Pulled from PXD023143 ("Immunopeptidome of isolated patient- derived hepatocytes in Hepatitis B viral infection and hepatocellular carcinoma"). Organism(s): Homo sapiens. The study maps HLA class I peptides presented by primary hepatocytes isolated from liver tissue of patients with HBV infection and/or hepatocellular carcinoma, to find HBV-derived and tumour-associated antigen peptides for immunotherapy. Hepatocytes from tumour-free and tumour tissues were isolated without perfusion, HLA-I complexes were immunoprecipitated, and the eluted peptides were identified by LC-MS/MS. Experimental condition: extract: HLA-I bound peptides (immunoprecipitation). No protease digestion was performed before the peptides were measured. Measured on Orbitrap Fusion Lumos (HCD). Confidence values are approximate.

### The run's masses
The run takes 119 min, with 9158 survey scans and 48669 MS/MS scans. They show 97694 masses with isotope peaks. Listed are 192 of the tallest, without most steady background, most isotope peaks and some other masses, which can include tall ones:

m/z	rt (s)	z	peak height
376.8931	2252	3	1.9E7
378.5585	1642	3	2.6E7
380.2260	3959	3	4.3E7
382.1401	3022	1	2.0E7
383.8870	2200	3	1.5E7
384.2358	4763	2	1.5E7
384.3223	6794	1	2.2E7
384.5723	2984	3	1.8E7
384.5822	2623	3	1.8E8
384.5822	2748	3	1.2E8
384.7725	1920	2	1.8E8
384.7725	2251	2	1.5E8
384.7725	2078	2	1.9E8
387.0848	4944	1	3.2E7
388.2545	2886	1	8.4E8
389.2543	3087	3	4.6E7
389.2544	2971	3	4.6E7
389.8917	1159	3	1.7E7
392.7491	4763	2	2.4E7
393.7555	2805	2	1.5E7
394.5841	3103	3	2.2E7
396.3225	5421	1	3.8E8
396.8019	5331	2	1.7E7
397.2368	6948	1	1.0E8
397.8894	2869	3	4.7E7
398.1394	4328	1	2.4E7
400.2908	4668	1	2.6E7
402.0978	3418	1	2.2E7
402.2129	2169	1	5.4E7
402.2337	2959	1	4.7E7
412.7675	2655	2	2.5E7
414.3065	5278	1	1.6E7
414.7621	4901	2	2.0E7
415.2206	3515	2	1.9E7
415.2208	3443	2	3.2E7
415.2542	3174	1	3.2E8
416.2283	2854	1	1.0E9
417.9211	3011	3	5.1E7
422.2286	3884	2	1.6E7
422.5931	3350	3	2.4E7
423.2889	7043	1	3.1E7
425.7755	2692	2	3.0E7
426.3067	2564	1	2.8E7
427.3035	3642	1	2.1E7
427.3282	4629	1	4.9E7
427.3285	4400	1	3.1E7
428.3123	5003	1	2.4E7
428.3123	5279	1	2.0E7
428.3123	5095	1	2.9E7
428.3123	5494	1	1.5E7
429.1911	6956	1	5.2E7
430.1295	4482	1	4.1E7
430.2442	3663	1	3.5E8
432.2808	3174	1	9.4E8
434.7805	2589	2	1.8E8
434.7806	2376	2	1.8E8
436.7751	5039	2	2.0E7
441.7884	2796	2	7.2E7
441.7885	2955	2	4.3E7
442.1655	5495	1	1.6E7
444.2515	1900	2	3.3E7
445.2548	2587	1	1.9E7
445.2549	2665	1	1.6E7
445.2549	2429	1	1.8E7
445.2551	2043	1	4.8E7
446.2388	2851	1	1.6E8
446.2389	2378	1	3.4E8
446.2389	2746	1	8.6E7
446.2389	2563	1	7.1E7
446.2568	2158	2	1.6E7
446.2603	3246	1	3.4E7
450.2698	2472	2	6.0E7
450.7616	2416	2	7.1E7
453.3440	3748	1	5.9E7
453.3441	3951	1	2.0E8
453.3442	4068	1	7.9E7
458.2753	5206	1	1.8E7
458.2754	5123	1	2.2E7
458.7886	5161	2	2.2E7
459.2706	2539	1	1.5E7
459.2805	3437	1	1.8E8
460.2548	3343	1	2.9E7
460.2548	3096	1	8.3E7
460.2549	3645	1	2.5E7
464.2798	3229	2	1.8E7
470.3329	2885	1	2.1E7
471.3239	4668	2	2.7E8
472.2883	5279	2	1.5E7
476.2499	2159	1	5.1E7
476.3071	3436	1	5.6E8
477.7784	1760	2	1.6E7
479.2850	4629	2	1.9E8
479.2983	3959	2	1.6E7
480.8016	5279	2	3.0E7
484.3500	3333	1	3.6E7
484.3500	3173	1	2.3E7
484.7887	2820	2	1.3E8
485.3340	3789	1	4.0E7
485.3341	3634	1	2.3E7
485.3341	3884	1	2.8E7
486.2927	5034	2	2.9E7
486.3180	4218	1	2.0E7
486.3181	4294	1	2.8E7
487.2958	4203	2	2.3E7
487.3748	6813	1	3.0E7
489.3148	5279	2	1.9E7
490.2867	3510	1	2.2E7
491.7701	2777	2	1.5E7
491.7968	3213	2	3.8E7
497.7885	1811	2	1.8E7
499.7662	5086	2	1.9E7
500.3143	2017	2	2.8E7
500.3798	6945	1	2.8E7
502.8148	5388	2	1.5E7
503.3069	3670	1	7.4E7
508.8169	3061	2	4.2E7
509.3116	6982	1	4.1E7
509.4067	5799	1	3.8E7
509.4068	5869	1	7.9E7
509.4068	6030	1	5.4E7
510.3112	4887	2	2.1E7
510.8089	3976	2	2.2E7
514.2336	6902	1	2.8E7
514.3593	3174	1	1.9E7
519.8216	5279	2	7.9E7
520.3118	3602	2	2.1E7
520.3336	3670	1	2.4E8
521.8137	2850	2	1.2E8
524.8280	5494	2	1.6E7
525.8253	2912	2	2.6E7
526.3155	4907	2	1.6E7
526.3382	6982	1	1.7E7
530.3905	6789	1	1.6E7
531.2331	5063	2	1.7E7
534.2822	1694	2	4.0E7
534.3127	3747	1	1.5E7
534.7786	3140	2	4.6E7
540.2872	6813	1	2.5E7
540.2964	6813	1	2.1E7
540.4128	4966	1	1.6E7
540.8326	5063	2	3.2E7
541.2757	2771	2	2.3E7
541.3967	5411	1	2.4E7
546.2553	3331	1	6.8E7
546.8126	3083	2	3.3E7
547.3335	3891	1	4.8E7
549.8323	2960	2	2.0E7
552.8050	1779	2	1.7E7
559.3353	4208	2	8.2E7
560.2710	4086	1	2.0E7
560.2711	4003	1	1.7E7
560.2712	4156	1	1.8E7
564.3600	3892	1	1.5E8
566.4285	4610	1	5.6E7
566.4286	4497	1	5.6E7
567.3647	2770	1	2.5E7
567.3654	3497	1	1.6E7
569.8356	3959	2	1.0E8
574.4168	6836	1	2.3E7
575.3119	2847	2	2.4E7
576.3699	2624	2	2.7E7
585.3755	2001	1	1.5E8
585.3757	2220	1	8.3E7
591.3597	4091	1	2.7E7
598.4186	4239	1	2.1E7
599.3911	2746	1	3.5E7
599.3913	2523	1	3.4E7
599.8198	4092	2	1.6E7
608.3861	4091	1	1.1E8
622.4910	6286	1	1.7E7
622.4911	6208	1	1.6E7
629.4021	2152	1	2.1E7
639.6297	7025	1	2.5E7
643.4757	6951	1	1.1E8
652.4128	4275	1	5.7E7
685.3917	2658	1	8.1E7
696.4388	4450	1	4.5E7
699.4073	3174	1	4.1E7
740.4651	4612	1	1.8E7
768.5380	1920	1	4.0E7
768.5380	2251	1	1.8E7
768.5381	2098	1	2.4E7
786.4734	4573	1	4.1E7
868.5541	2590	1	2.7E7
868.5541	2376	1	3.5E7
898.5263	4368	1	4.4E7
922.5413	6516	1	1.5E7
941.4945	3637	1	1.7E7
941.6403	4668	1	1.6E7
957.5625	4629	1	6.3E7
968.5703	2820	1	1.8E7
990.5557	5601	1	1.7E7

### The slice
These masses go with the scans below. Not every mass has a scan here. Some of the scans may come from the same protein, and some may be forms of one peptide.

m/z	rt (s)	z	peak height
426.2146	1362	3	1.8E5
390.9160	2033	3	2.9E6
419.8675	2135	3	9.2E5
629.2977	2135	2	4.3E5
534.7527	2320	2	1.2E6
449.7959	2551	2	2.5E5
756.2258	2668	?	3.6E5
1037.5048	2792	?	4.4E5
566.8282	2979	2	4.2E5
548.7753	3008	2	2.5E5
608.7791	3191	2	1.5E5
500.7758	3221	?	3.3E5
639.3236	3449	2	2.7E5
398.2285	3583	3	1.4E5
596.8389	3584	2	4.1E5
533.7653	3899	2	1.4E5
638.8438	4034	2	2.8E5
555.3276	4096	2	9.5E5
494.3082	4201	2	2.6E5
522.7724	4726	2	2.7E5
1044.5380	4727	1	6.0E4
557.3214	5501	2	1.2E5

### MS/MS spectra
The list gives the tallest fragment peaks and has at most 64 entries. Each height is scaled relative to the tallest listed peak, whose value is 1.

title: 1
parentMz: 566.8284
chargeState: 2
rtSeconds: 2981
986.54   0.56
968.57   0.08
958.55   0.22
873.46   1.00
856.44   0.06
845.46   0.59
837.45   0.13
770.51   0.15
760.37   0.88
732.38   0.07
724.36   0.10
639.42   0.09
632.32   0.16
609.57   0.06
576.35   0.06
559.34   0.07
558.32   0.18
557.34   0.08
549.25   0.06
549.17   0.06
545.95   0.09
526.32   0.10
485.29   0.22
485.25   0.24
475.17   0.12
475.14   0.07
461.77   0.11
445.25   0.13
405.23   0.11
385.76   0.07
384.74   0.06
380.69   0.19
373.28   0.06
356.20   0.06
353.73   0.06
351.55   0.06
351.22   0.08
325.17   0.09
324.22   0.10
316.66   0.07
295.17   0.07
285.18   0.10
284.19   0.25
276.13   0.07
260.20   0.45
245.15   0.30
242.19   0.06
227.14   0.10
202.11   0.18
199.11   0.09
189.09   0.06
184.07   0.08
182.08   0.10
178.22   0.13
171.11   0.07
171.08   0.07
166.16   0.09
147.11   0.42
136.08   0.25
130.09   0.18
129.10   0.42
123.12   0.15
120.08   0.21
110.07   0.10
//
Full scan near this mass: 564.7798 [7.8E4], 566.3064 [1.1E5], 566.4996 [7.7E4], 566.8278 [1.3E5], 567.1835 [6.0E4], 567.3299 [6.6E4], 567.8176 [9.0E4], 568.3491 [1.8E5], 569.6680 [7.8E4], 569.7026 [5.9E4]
Fragment matches:
ion	m/z
y1	147.11
y2	260.20
y3	373.28
b3	356.20
b4	485.25
b5	632.32
b5 2+	316.66
b6	760.37
b6 2+	380.69
b7	873.46
b8	986.54
y1-H2O	129.10
y1-NH3	130.09
y2-H2O	242.19
b7-NH3	856.44
a6	732.38
a7	845.46
a8	958.55
prec-NH3 2+	558.32
internal-FQ	276.13
F immonium	120.08
Candidate: RQAEFQILK
Certainty: secure

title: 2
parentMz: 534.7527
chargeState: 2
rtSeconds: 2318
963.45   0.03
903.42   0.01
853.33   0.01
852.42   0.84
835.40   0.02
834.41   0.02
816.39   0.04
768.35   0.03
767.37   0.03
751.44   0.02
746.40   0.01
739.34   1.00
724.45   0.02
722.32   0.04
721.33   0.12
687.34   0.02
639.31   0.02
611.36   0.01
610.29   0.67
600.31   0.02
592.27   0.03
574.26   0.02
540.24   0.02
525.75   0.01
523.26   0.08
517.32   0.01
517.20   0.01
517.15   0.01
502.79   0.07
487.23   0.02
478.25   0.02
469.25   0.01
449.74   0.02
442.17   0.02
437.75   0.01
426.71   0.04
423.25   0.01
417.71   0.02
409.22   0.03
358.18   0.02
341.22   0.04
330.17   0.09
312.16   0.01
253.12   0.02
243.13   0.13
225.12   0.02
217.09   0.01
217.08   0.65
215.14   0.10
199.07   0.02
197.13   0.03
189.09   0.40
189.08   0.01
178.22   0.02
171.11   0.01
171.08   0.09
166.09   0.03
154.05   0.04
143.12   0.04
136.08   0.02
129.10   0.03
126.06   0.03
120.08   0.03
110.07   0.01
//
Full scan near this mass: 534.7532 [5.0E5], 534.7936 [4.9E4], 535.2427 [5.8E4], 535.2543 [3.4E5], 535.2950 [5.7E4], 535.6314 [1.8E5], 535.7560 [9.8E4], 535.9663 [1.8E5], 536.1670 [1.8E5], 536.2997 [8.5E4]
Fragment matches:
ion	m/z
y1	166.09
y2	253.12
y3	409.22
y4	523.26
y5	610.29
y6	739.34
y7	852.42
y7 2+	426.71
b2	217.08
b3	330.17
b7	816.39
b8	903.42
y6-H2O	721.33
y7-H2O	834.41
y7-NH3	835.40
y7-H2O 2+	417.71
y8-H2O	963.45
b2-H2O	199.07
b3-H2O	312.16
a2	189.09
prec-H2O 2+	525.75
internal-EI-CO	215.14
internal-EI-H2O	225.12
internal-EI	243.13
internal-SNR	358.18
internal-ESNR	487.23
F immonium	120.08
Candidate: SEIESNRSF
Certainty: secure

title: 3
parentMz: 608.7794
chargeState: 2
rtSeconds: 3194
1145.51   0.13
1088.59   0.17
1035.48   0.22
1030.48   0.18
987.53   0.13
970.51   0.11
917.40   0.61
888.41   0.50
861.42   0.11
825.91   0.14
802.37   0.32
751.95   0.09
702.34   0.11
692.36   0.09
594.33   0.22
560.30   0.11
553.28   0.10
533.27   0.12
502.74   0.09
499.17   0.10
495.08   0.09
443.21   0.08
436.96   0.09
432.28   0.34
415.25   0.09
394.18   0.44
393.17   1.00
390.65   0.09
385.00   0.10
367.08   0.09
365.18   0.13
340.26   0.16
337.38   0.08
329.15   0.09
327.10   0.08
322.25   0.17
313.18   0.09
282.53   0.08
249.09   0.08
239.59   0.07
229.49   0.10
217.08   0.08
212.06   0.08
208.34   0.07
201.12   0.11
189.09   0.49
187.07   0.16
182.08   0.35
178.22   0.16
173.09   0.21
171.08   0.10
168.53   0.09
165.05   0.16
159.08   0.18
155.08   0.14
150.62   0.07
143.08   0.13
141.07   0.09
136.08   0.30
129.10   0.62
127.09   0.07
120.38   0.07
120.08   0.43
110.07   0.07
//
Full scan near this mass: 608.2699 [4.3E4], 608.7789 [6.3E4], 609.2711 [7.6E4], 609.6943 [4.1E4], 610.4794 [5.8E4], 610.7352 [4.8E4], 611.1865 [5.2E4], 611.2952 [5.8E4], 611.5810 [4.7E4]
Fragment matches:
ion	m/z
y1	182.08
y2	329.15
y6	802.37
y7	917.40
y8	1030.48
y9	1145.51
b2	187.07
b8	888.41
b9	1035.48
a2	159.08
F immonium	120.08
Y immonium	136.08
Candidate: ADIDTRSEFY
Certainty: secure

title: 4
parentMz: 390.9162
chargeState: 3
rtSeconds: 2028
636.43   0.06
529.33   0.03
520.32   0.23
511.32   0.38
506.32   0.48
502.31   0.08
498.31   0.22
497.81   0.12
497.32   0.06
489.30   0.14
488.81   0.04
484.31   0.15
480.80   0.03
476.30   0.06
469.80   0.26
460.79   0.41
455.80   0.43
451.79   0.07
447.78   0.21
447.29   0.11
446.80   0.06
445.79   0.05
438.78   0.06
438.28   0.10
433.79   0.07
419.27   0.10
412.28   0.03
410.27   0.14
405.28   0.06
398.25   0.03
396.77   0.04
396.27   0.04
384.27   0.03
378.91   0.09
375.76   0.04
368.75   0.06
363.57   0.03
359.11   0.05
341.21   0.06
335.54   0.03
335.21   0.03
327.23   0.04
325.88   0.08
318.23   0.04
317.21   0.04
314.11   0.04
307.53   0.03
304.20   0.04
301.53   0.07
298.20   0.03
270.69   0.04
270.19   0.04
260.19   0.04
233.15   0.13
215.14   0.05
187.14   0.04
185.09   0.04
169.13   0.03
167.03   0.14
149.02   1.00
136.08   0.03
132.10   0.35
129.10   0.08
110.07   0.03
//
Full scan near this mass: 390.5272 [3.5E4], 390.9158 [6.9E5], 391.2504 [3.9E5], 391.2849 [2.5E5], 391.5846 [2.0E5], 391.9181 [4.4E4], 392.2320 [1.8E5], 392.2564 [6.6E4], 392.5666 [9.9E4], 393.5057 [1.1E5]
Fragment matches:
ion	m/z
y1	132.10
y2	233.15
b3	412.28
b4 2+	270.69
b5 2+	327.23
b6 2+	375.76
b7 2+	419.27
b8 2+	469.80
b9 2+	520.32
y2-H2O	215.14
b5-NH3	636.43
b5-H2O 2+	318.23
b7-H2O 2+	410.27
b8-H2O 2+	460.79
b9-H2O 2+	511.32
internal-VRK	384.27
Candidate: RVRKLPSTTL
Certainty: secure

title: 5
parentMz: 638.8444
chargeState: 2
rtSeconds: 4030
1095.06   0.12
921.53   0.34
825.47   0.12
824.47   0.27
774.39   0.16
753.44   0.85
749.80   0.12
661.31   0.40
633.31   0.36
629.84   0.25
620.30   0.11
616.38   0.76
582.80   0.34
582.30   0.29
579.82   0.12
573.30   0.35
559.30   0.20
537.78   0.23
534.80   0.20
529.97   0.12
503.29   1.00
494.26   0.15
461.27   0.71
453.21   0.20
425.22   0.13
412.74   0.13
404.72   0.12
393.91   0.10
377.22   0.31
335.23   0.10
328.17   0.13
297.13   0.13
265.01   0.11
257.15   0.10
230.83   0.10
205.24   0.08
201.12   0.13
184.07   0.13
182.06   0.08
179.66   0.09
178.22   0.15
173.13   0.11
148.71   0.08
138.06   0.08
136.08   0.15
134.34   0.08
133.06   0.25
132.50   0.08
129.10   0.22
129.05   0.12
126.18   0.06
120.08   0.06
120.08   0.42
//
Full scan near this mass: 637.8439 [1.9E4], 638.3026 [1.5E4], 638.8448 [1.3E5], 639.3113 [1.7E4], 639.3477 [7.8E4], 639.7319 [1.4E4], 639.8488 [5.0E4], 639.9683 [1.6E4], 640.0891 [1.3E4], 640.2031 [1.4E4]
Fragment matches:
ion	m/z
y5	503.29
y6	616.38
y7	753.44
y7 2+	377.22
y8	824.47
y8 2+	412.74
y9	921.53
y9 2+	461.27
y10 2+	534.80
b4	453.21
b6	661.31
b7	774.39
b9 2+	494.26
b10 2+	537.78
b11 2+	573.30
a3	328.17
a4	425.22
a6	633.31
prec-H2O 2+	629.84
F immonium	120.08
Candidate: [-17.0265]-QPFPAHIGRSAL
Certainty: secure

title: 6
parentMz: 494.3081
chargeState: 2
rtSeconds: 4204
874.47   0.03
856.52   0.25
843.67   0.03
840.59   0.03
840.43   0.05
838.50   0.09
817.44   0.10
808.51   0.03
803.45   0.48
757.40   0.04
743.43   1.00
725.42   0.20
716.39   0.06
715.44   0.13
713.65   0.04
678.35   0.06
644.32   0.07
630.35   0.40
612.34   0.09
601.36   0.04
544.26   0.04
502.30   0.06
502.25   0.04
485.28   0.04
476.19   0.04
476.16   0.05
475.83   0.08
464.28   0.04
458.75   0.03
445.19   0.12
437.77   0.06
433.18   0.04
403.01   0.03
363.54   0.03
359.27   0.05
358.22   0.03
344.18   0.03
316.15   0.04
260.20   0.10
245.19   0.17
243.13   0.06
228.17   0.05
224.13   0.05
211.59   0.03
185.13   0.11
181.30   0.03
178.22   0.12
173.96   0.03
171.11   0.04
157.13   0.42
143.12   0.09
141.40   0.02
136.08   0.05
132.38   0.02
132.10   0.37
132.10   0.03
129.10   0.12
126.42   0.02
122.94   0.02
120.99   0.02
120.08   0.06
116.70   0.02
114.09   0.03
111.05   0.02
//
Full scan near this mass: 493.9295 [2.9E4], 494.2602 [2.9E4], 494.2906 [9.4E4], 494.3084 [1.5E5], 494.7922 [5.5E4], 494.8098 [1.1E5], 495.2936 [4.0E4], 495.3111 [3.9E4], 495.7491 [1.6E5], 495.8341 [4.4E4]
Fragment matches:
ion	m/z
y1	132.10
y2	245.19
b2	243.13
b3	344.18
b5	502.25
b6	630.35
b7	743.43
b8	856.52
y1-H2O	114.09
b6-H2O	612.34
b7-H2O	725.42
b8-H2O	838.50
a7	715.44
Candidate: LETASKLLL
Certainty: probable

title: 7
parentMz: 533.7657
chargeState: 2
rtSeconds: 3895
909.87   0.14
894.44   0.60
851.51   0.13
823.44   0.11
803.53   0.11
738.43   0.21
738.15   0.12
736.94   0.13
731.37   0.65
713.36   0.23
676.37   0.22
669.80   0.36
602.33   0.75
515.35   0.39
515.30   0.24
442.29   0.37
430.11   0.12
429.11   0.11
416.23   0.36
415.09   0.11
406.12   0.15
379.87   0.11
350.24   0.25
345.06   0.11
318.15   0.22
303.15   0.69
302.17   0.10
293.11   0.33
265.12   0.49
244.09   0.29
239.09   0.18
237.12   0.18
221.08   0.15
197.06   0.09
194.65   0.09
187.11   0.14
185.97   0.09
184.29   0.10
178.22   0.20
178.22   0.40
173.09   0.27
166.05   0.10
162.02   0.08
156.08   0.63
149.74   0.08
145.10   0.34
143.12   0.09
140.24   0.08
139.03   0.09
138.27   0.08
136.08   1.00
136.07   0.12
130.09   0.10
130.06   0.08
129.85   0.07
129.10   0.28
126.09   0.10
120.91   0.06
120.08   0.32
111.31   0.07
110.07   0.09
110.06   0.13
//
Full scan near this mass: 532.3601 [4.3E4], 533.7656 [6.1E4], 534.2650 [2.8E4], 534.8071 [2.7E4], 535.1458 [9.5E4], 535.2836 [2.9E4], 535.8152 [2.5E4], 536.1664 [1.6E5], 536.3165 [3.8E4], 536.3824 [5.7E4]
Fragment matches:
ion	m/z
y1	156.08
y2	303.15
y3	416.23
y4	515.30
y5	602.33
y6	731.37
y7	894.44
b2	173.09
y6-H2O	713.36
b3-H2O	318.15
a2	145.10
internal-SV	187.11
internal-TY-CO	237.12
internal-TY	265.12
internal-YE	293.11
H immonium	110.07
F immonium	120.08
Y immonium	136.08
Candidate: ATYESVLFH
Certainty: secure

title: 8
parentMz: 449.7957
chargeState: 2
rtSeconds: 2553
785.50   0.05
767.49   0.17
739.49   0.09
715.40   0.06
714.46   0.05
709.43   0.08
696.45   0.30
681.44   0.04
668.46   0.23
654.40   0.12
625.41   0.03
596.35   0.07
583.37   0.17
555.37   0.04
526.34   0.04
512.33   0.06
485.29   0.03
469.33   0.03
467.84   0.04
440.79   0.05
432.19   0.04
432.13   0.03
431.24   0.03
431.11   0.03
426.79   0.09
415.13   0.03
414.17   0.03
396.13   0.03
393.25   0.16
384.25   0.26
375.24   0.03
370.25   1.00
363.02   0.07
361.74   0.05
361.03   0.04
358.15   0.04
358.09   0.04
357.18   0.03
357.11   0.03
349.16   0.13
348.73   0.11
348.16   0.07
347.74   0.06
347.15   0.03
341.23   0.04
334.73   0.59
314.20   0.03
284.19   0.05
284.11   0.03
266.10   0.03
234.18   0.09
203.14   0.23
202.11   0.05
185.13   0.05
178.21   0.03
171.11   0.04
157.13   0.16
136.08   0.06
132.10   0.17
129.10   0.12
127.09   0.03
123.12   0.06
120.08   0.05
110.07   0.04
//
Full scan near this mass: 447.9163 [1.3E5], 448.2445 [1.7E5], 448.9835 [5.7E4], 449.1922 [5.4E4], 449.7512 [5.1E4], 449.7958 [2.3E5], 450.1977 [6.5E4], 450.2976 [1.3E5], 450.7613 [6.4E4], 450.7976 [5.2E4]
Fragment matches:
ion	m/z
y1	132.10
y2	203.14
y7	714.46
b2	185.13
b3	341.23
b4	469.33
b5	526.34
b6	583.37
b7	696.45
b7 2+	348.73
b8	767.49
b8 2+	384.25
b8-H2O 2+	375.24
a2	157.13
a6	555.37
a7	668.46
a8	739.49
prec-H2O 2+	440.79
Candidate: ALRKGGLAL
Certainty: favoured
Not ruled out: LAKRQVAL (outside chance)
The fragments do not clearly separate these candidates.

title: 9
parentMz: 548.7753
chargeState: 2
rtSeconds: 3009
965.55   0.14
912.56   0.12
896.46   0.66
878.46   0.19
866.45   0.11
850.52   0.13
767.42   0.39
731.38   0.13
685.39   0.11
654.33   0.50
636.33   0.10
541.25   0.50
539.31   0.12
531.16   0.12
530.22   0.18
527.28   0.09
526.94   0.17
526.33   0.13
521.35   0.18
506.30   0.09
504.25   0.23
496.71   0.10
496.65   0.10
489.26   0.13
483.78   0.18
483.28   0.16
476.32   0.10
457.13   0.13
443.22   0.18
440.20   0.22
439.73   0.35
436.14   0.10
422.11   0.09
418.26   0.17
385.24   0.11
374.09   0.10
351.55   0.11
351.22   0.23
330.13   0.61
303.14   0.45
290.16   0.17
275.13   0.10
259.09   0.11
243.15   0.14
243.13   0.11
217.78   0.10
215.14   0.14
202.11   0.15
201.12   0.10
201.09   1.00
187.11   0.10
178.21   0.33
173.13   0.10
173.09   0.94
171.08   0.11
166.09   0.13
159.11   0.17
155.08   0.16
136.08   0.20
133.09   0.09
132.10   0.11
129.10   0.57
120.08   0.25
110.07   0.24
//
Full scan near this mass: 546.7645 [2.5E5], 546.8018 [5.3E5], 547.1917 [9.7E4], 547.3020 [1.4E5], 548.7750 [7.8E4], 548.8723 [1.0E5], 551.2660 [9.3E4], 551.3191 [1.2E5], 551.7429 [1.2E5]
Fragment matches:
ion	m/z
y1	166.09
y2	303.14
y3	440.20
y4	541.25
y5	654.33
y6	767.42
y7	896.46
b2	201.09
b3	330.13
b4	443.22
y5-H2O	636.33
y7-H2O	878.46
y7-H2O 2+	439.73
y8-H2O 2+	504.25
a2	173.09
internal-LT	215.14
internal-EL	243.13
internal-EE	259.09
internal-HH	275.13
internal-LTHH	489.26
H immonium	110.07
F immonium	120.08
Candidate: AEELLTHHF
Certainty: secure

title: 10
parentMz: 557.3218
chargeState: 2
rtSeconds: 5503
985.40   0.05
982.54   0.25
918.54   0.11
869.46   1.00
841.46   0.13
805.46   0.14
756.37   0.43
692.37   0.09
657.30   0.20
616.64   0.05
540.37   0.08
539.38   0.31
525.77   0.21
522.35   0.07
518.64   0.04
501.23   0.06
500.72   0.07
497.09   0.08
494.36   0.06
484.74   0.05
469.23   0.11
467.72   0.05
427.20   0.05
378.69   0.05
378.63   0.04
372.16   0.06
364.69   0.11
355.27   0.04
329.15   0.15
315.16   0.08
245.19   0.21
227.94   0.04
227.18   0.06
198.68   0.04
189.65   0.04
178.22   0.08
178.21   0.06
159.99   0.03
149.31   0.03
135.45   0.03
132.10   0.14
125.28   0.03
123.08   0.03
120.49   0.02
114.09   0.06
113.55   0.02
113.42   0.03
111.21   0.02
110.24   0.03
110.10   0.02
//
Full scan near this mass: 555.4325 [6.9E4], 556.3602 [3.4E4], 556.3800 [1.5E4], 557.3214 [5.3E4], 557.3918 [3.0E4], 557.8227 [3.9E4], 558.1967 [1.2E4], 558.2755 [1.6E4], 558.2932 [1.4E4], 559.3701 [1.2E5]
Fragment matches:
ion	m/z
y1	132.10
y2	245.19
b3	372.16
b5	657.30
b5 2+	329.15
b6	756.37
b6 2+	378.69
b7	869.46
b8	982.54
y1-H2O	114.09
y2-H2O	227.18
b6-CH4SO	692.37
b7-CH4SO	805.46
b8-CH4SO	918.54
a7	841.46
Candidate: [-17.0265]-QLM[+15.9949]REVLLL
Certainty: secure

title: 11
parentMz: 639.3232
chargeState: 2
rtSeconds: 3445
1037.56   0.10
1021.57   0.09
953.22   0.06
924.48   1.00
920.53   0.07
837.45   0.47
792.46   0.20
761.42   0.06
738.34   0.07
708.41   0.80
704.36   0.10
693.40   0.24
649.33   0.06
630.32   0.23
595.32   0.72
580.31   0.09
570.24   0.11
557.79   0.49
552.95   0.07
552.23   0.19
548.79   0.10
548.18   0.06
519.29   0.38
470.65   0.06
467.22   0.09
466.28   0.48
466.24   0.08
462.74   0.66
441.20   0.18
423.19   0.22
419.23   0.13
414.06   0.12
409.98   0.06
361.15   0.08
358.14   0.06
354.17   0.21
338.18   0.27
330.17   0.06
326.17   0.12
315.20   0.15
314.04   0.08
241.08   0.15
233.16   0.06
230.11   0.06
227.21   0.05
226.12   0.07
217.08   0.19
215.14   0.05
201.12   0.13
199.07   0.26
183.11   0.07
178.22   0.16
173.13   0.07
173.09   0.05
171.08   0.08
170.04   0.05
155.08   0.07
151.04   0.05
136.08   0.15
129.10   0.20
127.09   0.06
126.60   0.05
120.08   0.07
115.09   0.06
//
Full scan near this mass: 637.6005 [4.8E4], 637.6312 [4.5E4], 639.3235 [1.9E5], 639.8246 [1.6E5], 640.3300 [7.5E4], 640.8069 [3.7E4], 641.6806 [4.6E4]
Fragment matches:
ion	m/z
y2	338.18
y3	466.28
y4	595.32
y5	708.41
y6	837.45
y6 2+	419.23
y7	924.48
y7 2+	462.74
y8	1037.56
y8 2+	519.29
b2	241.08
b3	354.17
b4	441.20
b5	570.24
b9 2+	548.79
b4-H2O	423.19
b5-H2O	552.23
a3	326.17
prec-H2O 2+	630.32
internal-IS-CO	173.13
internal-IS-H2O	183.11
internal-SE-H2O	199.07
internal-IS	201.12
internal-SE	217.08
internal-EIS	330.17
Y immonium	136.08
Candidate: [-17.0265]-QEISEIEKRY
Certainty: secure

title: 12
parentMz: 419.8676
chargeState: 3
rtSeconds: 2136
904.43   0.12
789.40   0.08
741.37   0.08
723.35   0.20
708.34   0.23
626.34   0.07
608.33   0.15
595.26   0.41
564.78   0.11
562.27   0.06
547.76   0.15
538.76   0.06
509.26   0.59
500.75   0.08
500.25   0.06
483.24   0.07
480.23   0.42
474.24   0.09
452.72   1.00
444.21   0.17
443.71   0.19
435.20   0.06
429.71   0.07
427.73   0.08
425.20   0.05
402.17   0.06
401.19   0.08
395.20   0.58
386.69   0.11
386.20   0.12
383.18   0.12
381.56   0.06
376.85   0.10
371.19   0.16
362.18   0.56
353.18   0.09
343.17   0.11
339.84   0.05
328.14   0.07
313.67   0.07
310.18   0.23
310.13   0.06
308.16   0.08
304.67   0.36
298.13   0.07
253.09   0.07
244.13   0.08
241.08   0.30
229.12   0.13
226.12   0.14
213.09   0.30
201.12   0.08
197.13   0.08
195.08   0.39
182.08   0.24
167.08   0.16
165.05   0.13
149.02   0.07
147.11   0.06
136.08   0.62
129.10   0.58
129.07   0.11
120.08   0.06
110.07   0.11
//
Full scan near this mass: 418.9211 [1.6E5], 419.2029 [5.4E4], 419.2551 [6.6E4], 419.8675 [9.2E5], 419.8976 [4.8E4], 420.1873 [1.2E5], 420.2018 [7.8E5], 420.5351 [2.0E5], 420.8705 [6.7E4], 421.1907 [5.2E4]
Fragment matches:
ion	m/z
y1	182.08
y2	310.18
y3	425.20
y4	562.27
y6	789.40
y6 2+	395.20
y7	904.43
y7 2+	452.72
y8 2+	509.26
y8 3+	339.84
b2	241.08
b9 2+	538.76
y6-H2O 2+	386.20
y6-NH3 2+	386.69
y7-H2O 2+	443.71
y7-NH3 2+	444.21
y8-H2O 2+	500.25
y8-NH3 2+	500.75
y9-H2O 2+	564.78
a2	213.09
internal-LD-CO	201.12
internal-LD	229.12
internal-DK	244.13
internal-HD	253.09
internal-DAR	343.17
internal-DARH	480.23
H immonium	110.07
Y immonium	136.08
Candidate: [-17.0265]-QELDARHDKY
Certainty: secure

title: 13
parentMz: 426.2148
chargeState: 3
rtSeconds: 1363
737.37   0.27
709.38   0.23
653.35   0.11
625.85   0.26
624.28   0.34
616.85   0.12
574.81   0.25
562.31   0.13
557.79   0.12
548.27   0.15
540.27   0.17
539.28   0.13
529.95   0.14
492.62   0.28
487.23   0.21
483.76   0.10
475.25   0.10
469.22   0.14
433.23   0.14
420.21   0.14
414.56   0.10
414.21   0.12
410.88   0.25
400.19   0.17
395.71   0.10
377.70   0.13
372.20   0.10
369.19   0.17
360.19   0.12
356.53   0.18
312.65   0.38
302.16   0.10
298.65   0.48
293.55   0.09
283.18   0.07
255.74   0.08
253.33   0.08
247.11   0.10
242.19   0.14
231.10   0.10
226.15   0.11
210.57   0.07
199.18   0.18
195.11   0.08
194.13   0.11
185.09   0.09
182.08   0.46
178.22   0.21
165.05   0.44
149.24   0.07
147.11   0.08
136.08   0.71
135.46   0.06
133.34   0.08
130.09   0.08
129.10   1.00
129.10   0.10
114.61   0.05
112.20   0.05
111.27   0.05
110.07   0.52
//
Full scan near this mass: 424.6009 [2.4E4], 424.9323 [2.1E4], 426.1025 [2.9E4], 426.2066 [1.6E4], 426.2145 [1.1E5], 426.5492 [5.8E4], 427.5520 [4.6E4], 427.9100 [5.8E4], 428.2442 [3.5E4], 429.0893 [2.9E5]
Fragment matches:
ion	m/z
y1	182.08
y4	540.27
y5	653.35
y6 2+	395.71
b3	400.19
b4	487.23
b5	624.28
b5 2+	312.65
b6	737.37
b6 2+	369.19
b7 2+	433.23
b8 2+	483.76
b4-H2O	469.22
b6-H2O 2+	360.19
b9-H2O 2+	539.28
a3	372.20
a6	709.38
prec-H2O 3+	420.21
internal-TE	231.10
internal-LK	242.19
H immonium	110.07
Y immonium	136.08
Candidate: RENSHLKTEY
Certainty: secure

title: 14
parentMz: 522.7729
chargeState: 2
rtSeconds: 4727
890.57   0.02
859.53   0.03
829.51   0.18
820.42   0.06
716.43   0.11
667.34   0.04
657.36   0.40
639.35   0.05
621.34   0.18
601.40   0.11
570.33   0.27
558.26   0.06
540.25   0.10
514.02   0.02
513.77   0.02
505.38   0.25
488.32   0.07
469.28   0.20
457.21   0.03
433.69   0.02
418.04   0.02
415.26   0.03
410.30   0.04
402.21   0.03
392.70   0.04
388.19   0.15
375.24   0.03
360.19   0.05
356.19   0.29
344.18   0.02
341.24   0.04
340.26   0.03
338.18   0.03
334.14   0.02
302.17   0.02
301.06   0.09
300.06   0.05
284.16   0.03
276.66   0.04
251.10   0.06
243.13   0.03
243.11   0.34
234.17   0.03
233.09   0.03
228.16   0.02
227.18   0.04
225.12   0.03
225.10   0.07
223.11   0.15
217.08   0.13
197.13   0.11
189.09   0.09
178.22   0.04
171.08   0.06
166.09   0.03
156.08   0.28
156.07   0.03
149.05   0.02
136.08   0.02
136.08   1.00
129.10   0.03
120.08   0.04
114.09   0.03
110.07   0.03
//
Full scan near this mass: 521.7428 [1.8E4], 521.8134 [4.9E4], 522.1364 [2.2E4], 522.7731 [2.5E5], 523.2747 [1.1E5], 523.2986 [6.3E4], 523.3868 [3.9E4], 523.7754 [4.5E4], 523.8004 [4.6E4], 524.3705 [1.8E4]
Fragment matches:
ion	m/z
y1	156.08
y2	243.11
y3	356.19
y4	469.28
y5	570.33
y6	657.36
y7	820.42
b2	225.12
b3	388.19
y2-H2O	225.10
y3-H2O	338.18
y5-H2O 2+	276.66
y6-H2O	639.35
b4-H2O	457.21
b5-H2O	558.26
a2	197.13
a3	360.19
prec-H2O 2+	513.77
internal-ST-H2O	171.08
internal-ST	189.09
internal-YS-CO	223.11
internal-IL	227.18
internal-YS-H2O	233.09
internal-YS	251.10
internal-STI-H2O	284.16
internal-STI	302.17
internal-STIL	415.26
H immonium	110.07
Y immonium	136.08
Candidate: [-17.0265]-QLYSTILSH
Certainty: secure

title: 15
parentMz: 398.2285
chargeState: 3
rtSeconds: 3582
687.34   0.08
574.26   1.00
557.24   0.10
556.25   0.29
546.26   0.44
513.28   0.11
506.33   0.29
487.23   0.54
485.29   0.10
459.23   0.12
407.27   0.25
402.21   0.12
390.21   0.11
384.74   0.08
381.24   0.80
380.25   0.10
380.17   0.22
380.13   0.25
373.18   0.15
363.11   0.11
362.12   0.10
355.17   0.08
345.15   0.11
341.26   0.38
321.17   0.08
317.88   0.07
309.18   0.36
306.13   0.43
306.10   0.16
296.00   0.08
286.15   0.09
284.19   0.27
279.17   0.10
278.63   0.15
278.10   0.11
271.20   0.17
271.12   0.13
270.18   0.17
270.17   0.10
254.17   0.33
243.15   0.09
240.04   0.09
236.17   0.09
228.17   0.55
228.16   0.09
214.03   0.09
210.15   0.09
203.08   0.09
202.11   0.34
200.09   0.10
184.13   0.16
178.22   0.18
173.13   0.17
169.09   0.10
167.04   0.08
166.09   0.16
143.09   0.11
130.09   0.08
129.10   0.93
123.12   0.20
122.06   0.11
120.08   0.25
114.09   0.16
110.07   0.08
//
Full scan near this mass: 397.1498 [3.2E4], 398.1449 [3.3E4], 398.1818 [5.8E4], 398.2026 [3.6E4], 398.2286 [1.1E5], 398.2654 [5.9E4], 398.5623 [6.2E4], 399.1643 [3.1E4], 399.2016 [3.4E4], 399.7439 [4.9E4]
Fragment matches:
ion	m/z
y1	166.09
y2	279.17
y3	407.27
y4	506.33
b2	286.15
b3	373.18
b4	487.23
b5	574.26
b6	687.34
b3-H2O	355.17
b5-H2O	556.25
b5-H2O 2+	278.63
a4	459.23
a5	546.26
internal-IVK	341.26
F immonium	120.08
Candidate: RESNSIVKIF
Certainty: secure

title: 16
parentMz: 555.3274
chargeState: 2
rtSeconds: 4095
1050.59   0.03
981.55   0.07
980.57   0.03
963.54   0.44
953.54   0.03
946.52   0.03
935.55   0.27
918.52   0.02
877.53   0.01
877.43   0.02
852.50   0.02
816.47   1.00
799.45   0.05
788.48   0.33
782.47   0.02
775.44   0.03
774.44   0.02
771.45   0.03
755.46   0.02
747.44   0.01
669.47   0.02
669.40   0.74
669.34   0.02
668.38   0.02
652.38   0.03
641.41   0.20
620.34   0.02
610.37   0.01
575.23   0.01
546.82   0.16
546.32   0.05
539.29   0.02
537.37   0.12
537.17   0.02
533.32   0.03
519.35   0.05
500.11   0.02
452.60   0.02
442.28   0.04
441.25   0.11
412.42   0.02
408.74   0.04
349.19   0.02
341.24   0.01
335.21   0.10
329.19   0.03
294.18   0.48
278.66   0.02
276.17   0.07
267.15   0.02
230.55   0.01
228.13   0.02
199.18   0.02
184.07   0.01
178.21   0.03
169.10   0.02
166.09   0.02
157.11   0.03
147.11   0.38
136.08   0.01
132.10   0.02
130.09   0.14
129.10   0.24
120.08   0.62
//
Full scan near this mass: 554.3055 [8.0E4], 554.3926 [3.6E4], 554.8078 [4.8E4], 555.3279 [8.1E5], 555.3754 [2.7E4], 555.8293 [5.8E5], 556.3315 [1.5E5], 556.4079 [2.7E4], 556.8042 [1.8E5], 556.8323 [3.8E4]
Fragment matches:
ion	m/z
y1	147.11
y2	294.18
y3	441.25
y5	668.38
y7	852.50
y8	953.54
b3	329.19
b4	442.28
b5 2+	278.66
b6	669.40
b6 2+	335.21
b7	816.47
b7 2+	408.74
b8	963.54
y1-H2O	129.10
y1-NH3	130.09
y2-H2O	276.17
b5-NH3	539.29
b6-NH3	652.38
b7-NH3	799.45
b8-NH3	946.52
a6	641.41
a7	788.48
a8	935.55
prec-H2O 2+	546.32
prec-NH3 2+	546.82
internal-LN	228.13
F immonium	120.08
Candidate: RTALNLFFK
Certainty: secure

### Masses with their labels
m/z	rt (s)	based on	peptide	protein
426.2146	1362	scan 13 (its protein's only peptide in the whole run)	RENSHLKTEY	TRIP11 (rests on one peptide)
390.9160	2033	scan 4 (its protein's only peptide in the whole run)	RVRKLPSTTL	RPS6KA1 (rests on one peptide)
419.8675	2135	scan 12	[-17.0265]-QELDARHDKY	TSNAX
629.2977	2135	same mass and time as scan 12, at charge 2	[-17.0265]-QELDARHDKY	TSNAX
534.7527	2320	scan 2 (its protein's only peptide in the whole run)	SEIESNRSF	TJP2 (rests on one peptide)
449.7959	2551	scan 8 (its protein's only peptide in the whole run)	ALRKGGLAL (uncertain)	IGFALS, if the peptide is right (rests on one peptide)
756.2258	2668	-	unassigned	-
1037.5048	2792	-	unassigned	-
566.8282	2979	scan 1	RQAEFQILK	MORC4
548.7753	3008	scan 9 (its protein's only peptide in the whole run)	AEELLTHHF	MAP3K3 (rests on one peptide)
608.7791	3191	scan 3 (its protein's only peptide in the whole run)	ADIDTRSEFY	ACTR2 (rests on one peptide)
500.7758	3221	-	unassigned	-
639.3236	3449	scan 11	[-17.0265]-QEISEIEKRY	DTX3L
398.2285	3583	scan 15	RESNSIVKIF	COPB2
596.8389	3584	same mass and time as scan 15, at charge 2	RESNSIVKIF	COPB2
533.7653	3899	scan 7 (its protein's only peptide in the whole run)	ATYESVLFH	MTO1 (rests on one peptide)
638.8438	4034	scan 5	[-17.0265]-QPFPAHIGRSAL	GIT2
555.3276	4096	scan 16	RTALNLFFK	COPA
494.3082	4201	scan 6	LETASKLLL	ANKRD17
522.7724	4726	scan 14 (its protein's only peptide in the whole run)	[-17.0265]-QLYSTILSH	GPSM3 (rests on one peptide)
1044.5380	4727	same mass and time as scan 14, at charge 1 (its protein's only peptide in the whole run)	[-17.0265]-QLYSTILSH	GPSM3 (rests on one peptide)
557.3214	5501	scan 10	[-17.0265]-QLM[+15.9949]REVLLL	DTX3L

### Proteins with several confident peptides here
- Scans 10 and 11: 2 peptides of E3 ubiquitin-protein ligase DTX3L (DTX3L, Q8TDB6). These scans cover residues 394-403 and 447-455 of its 740 residues.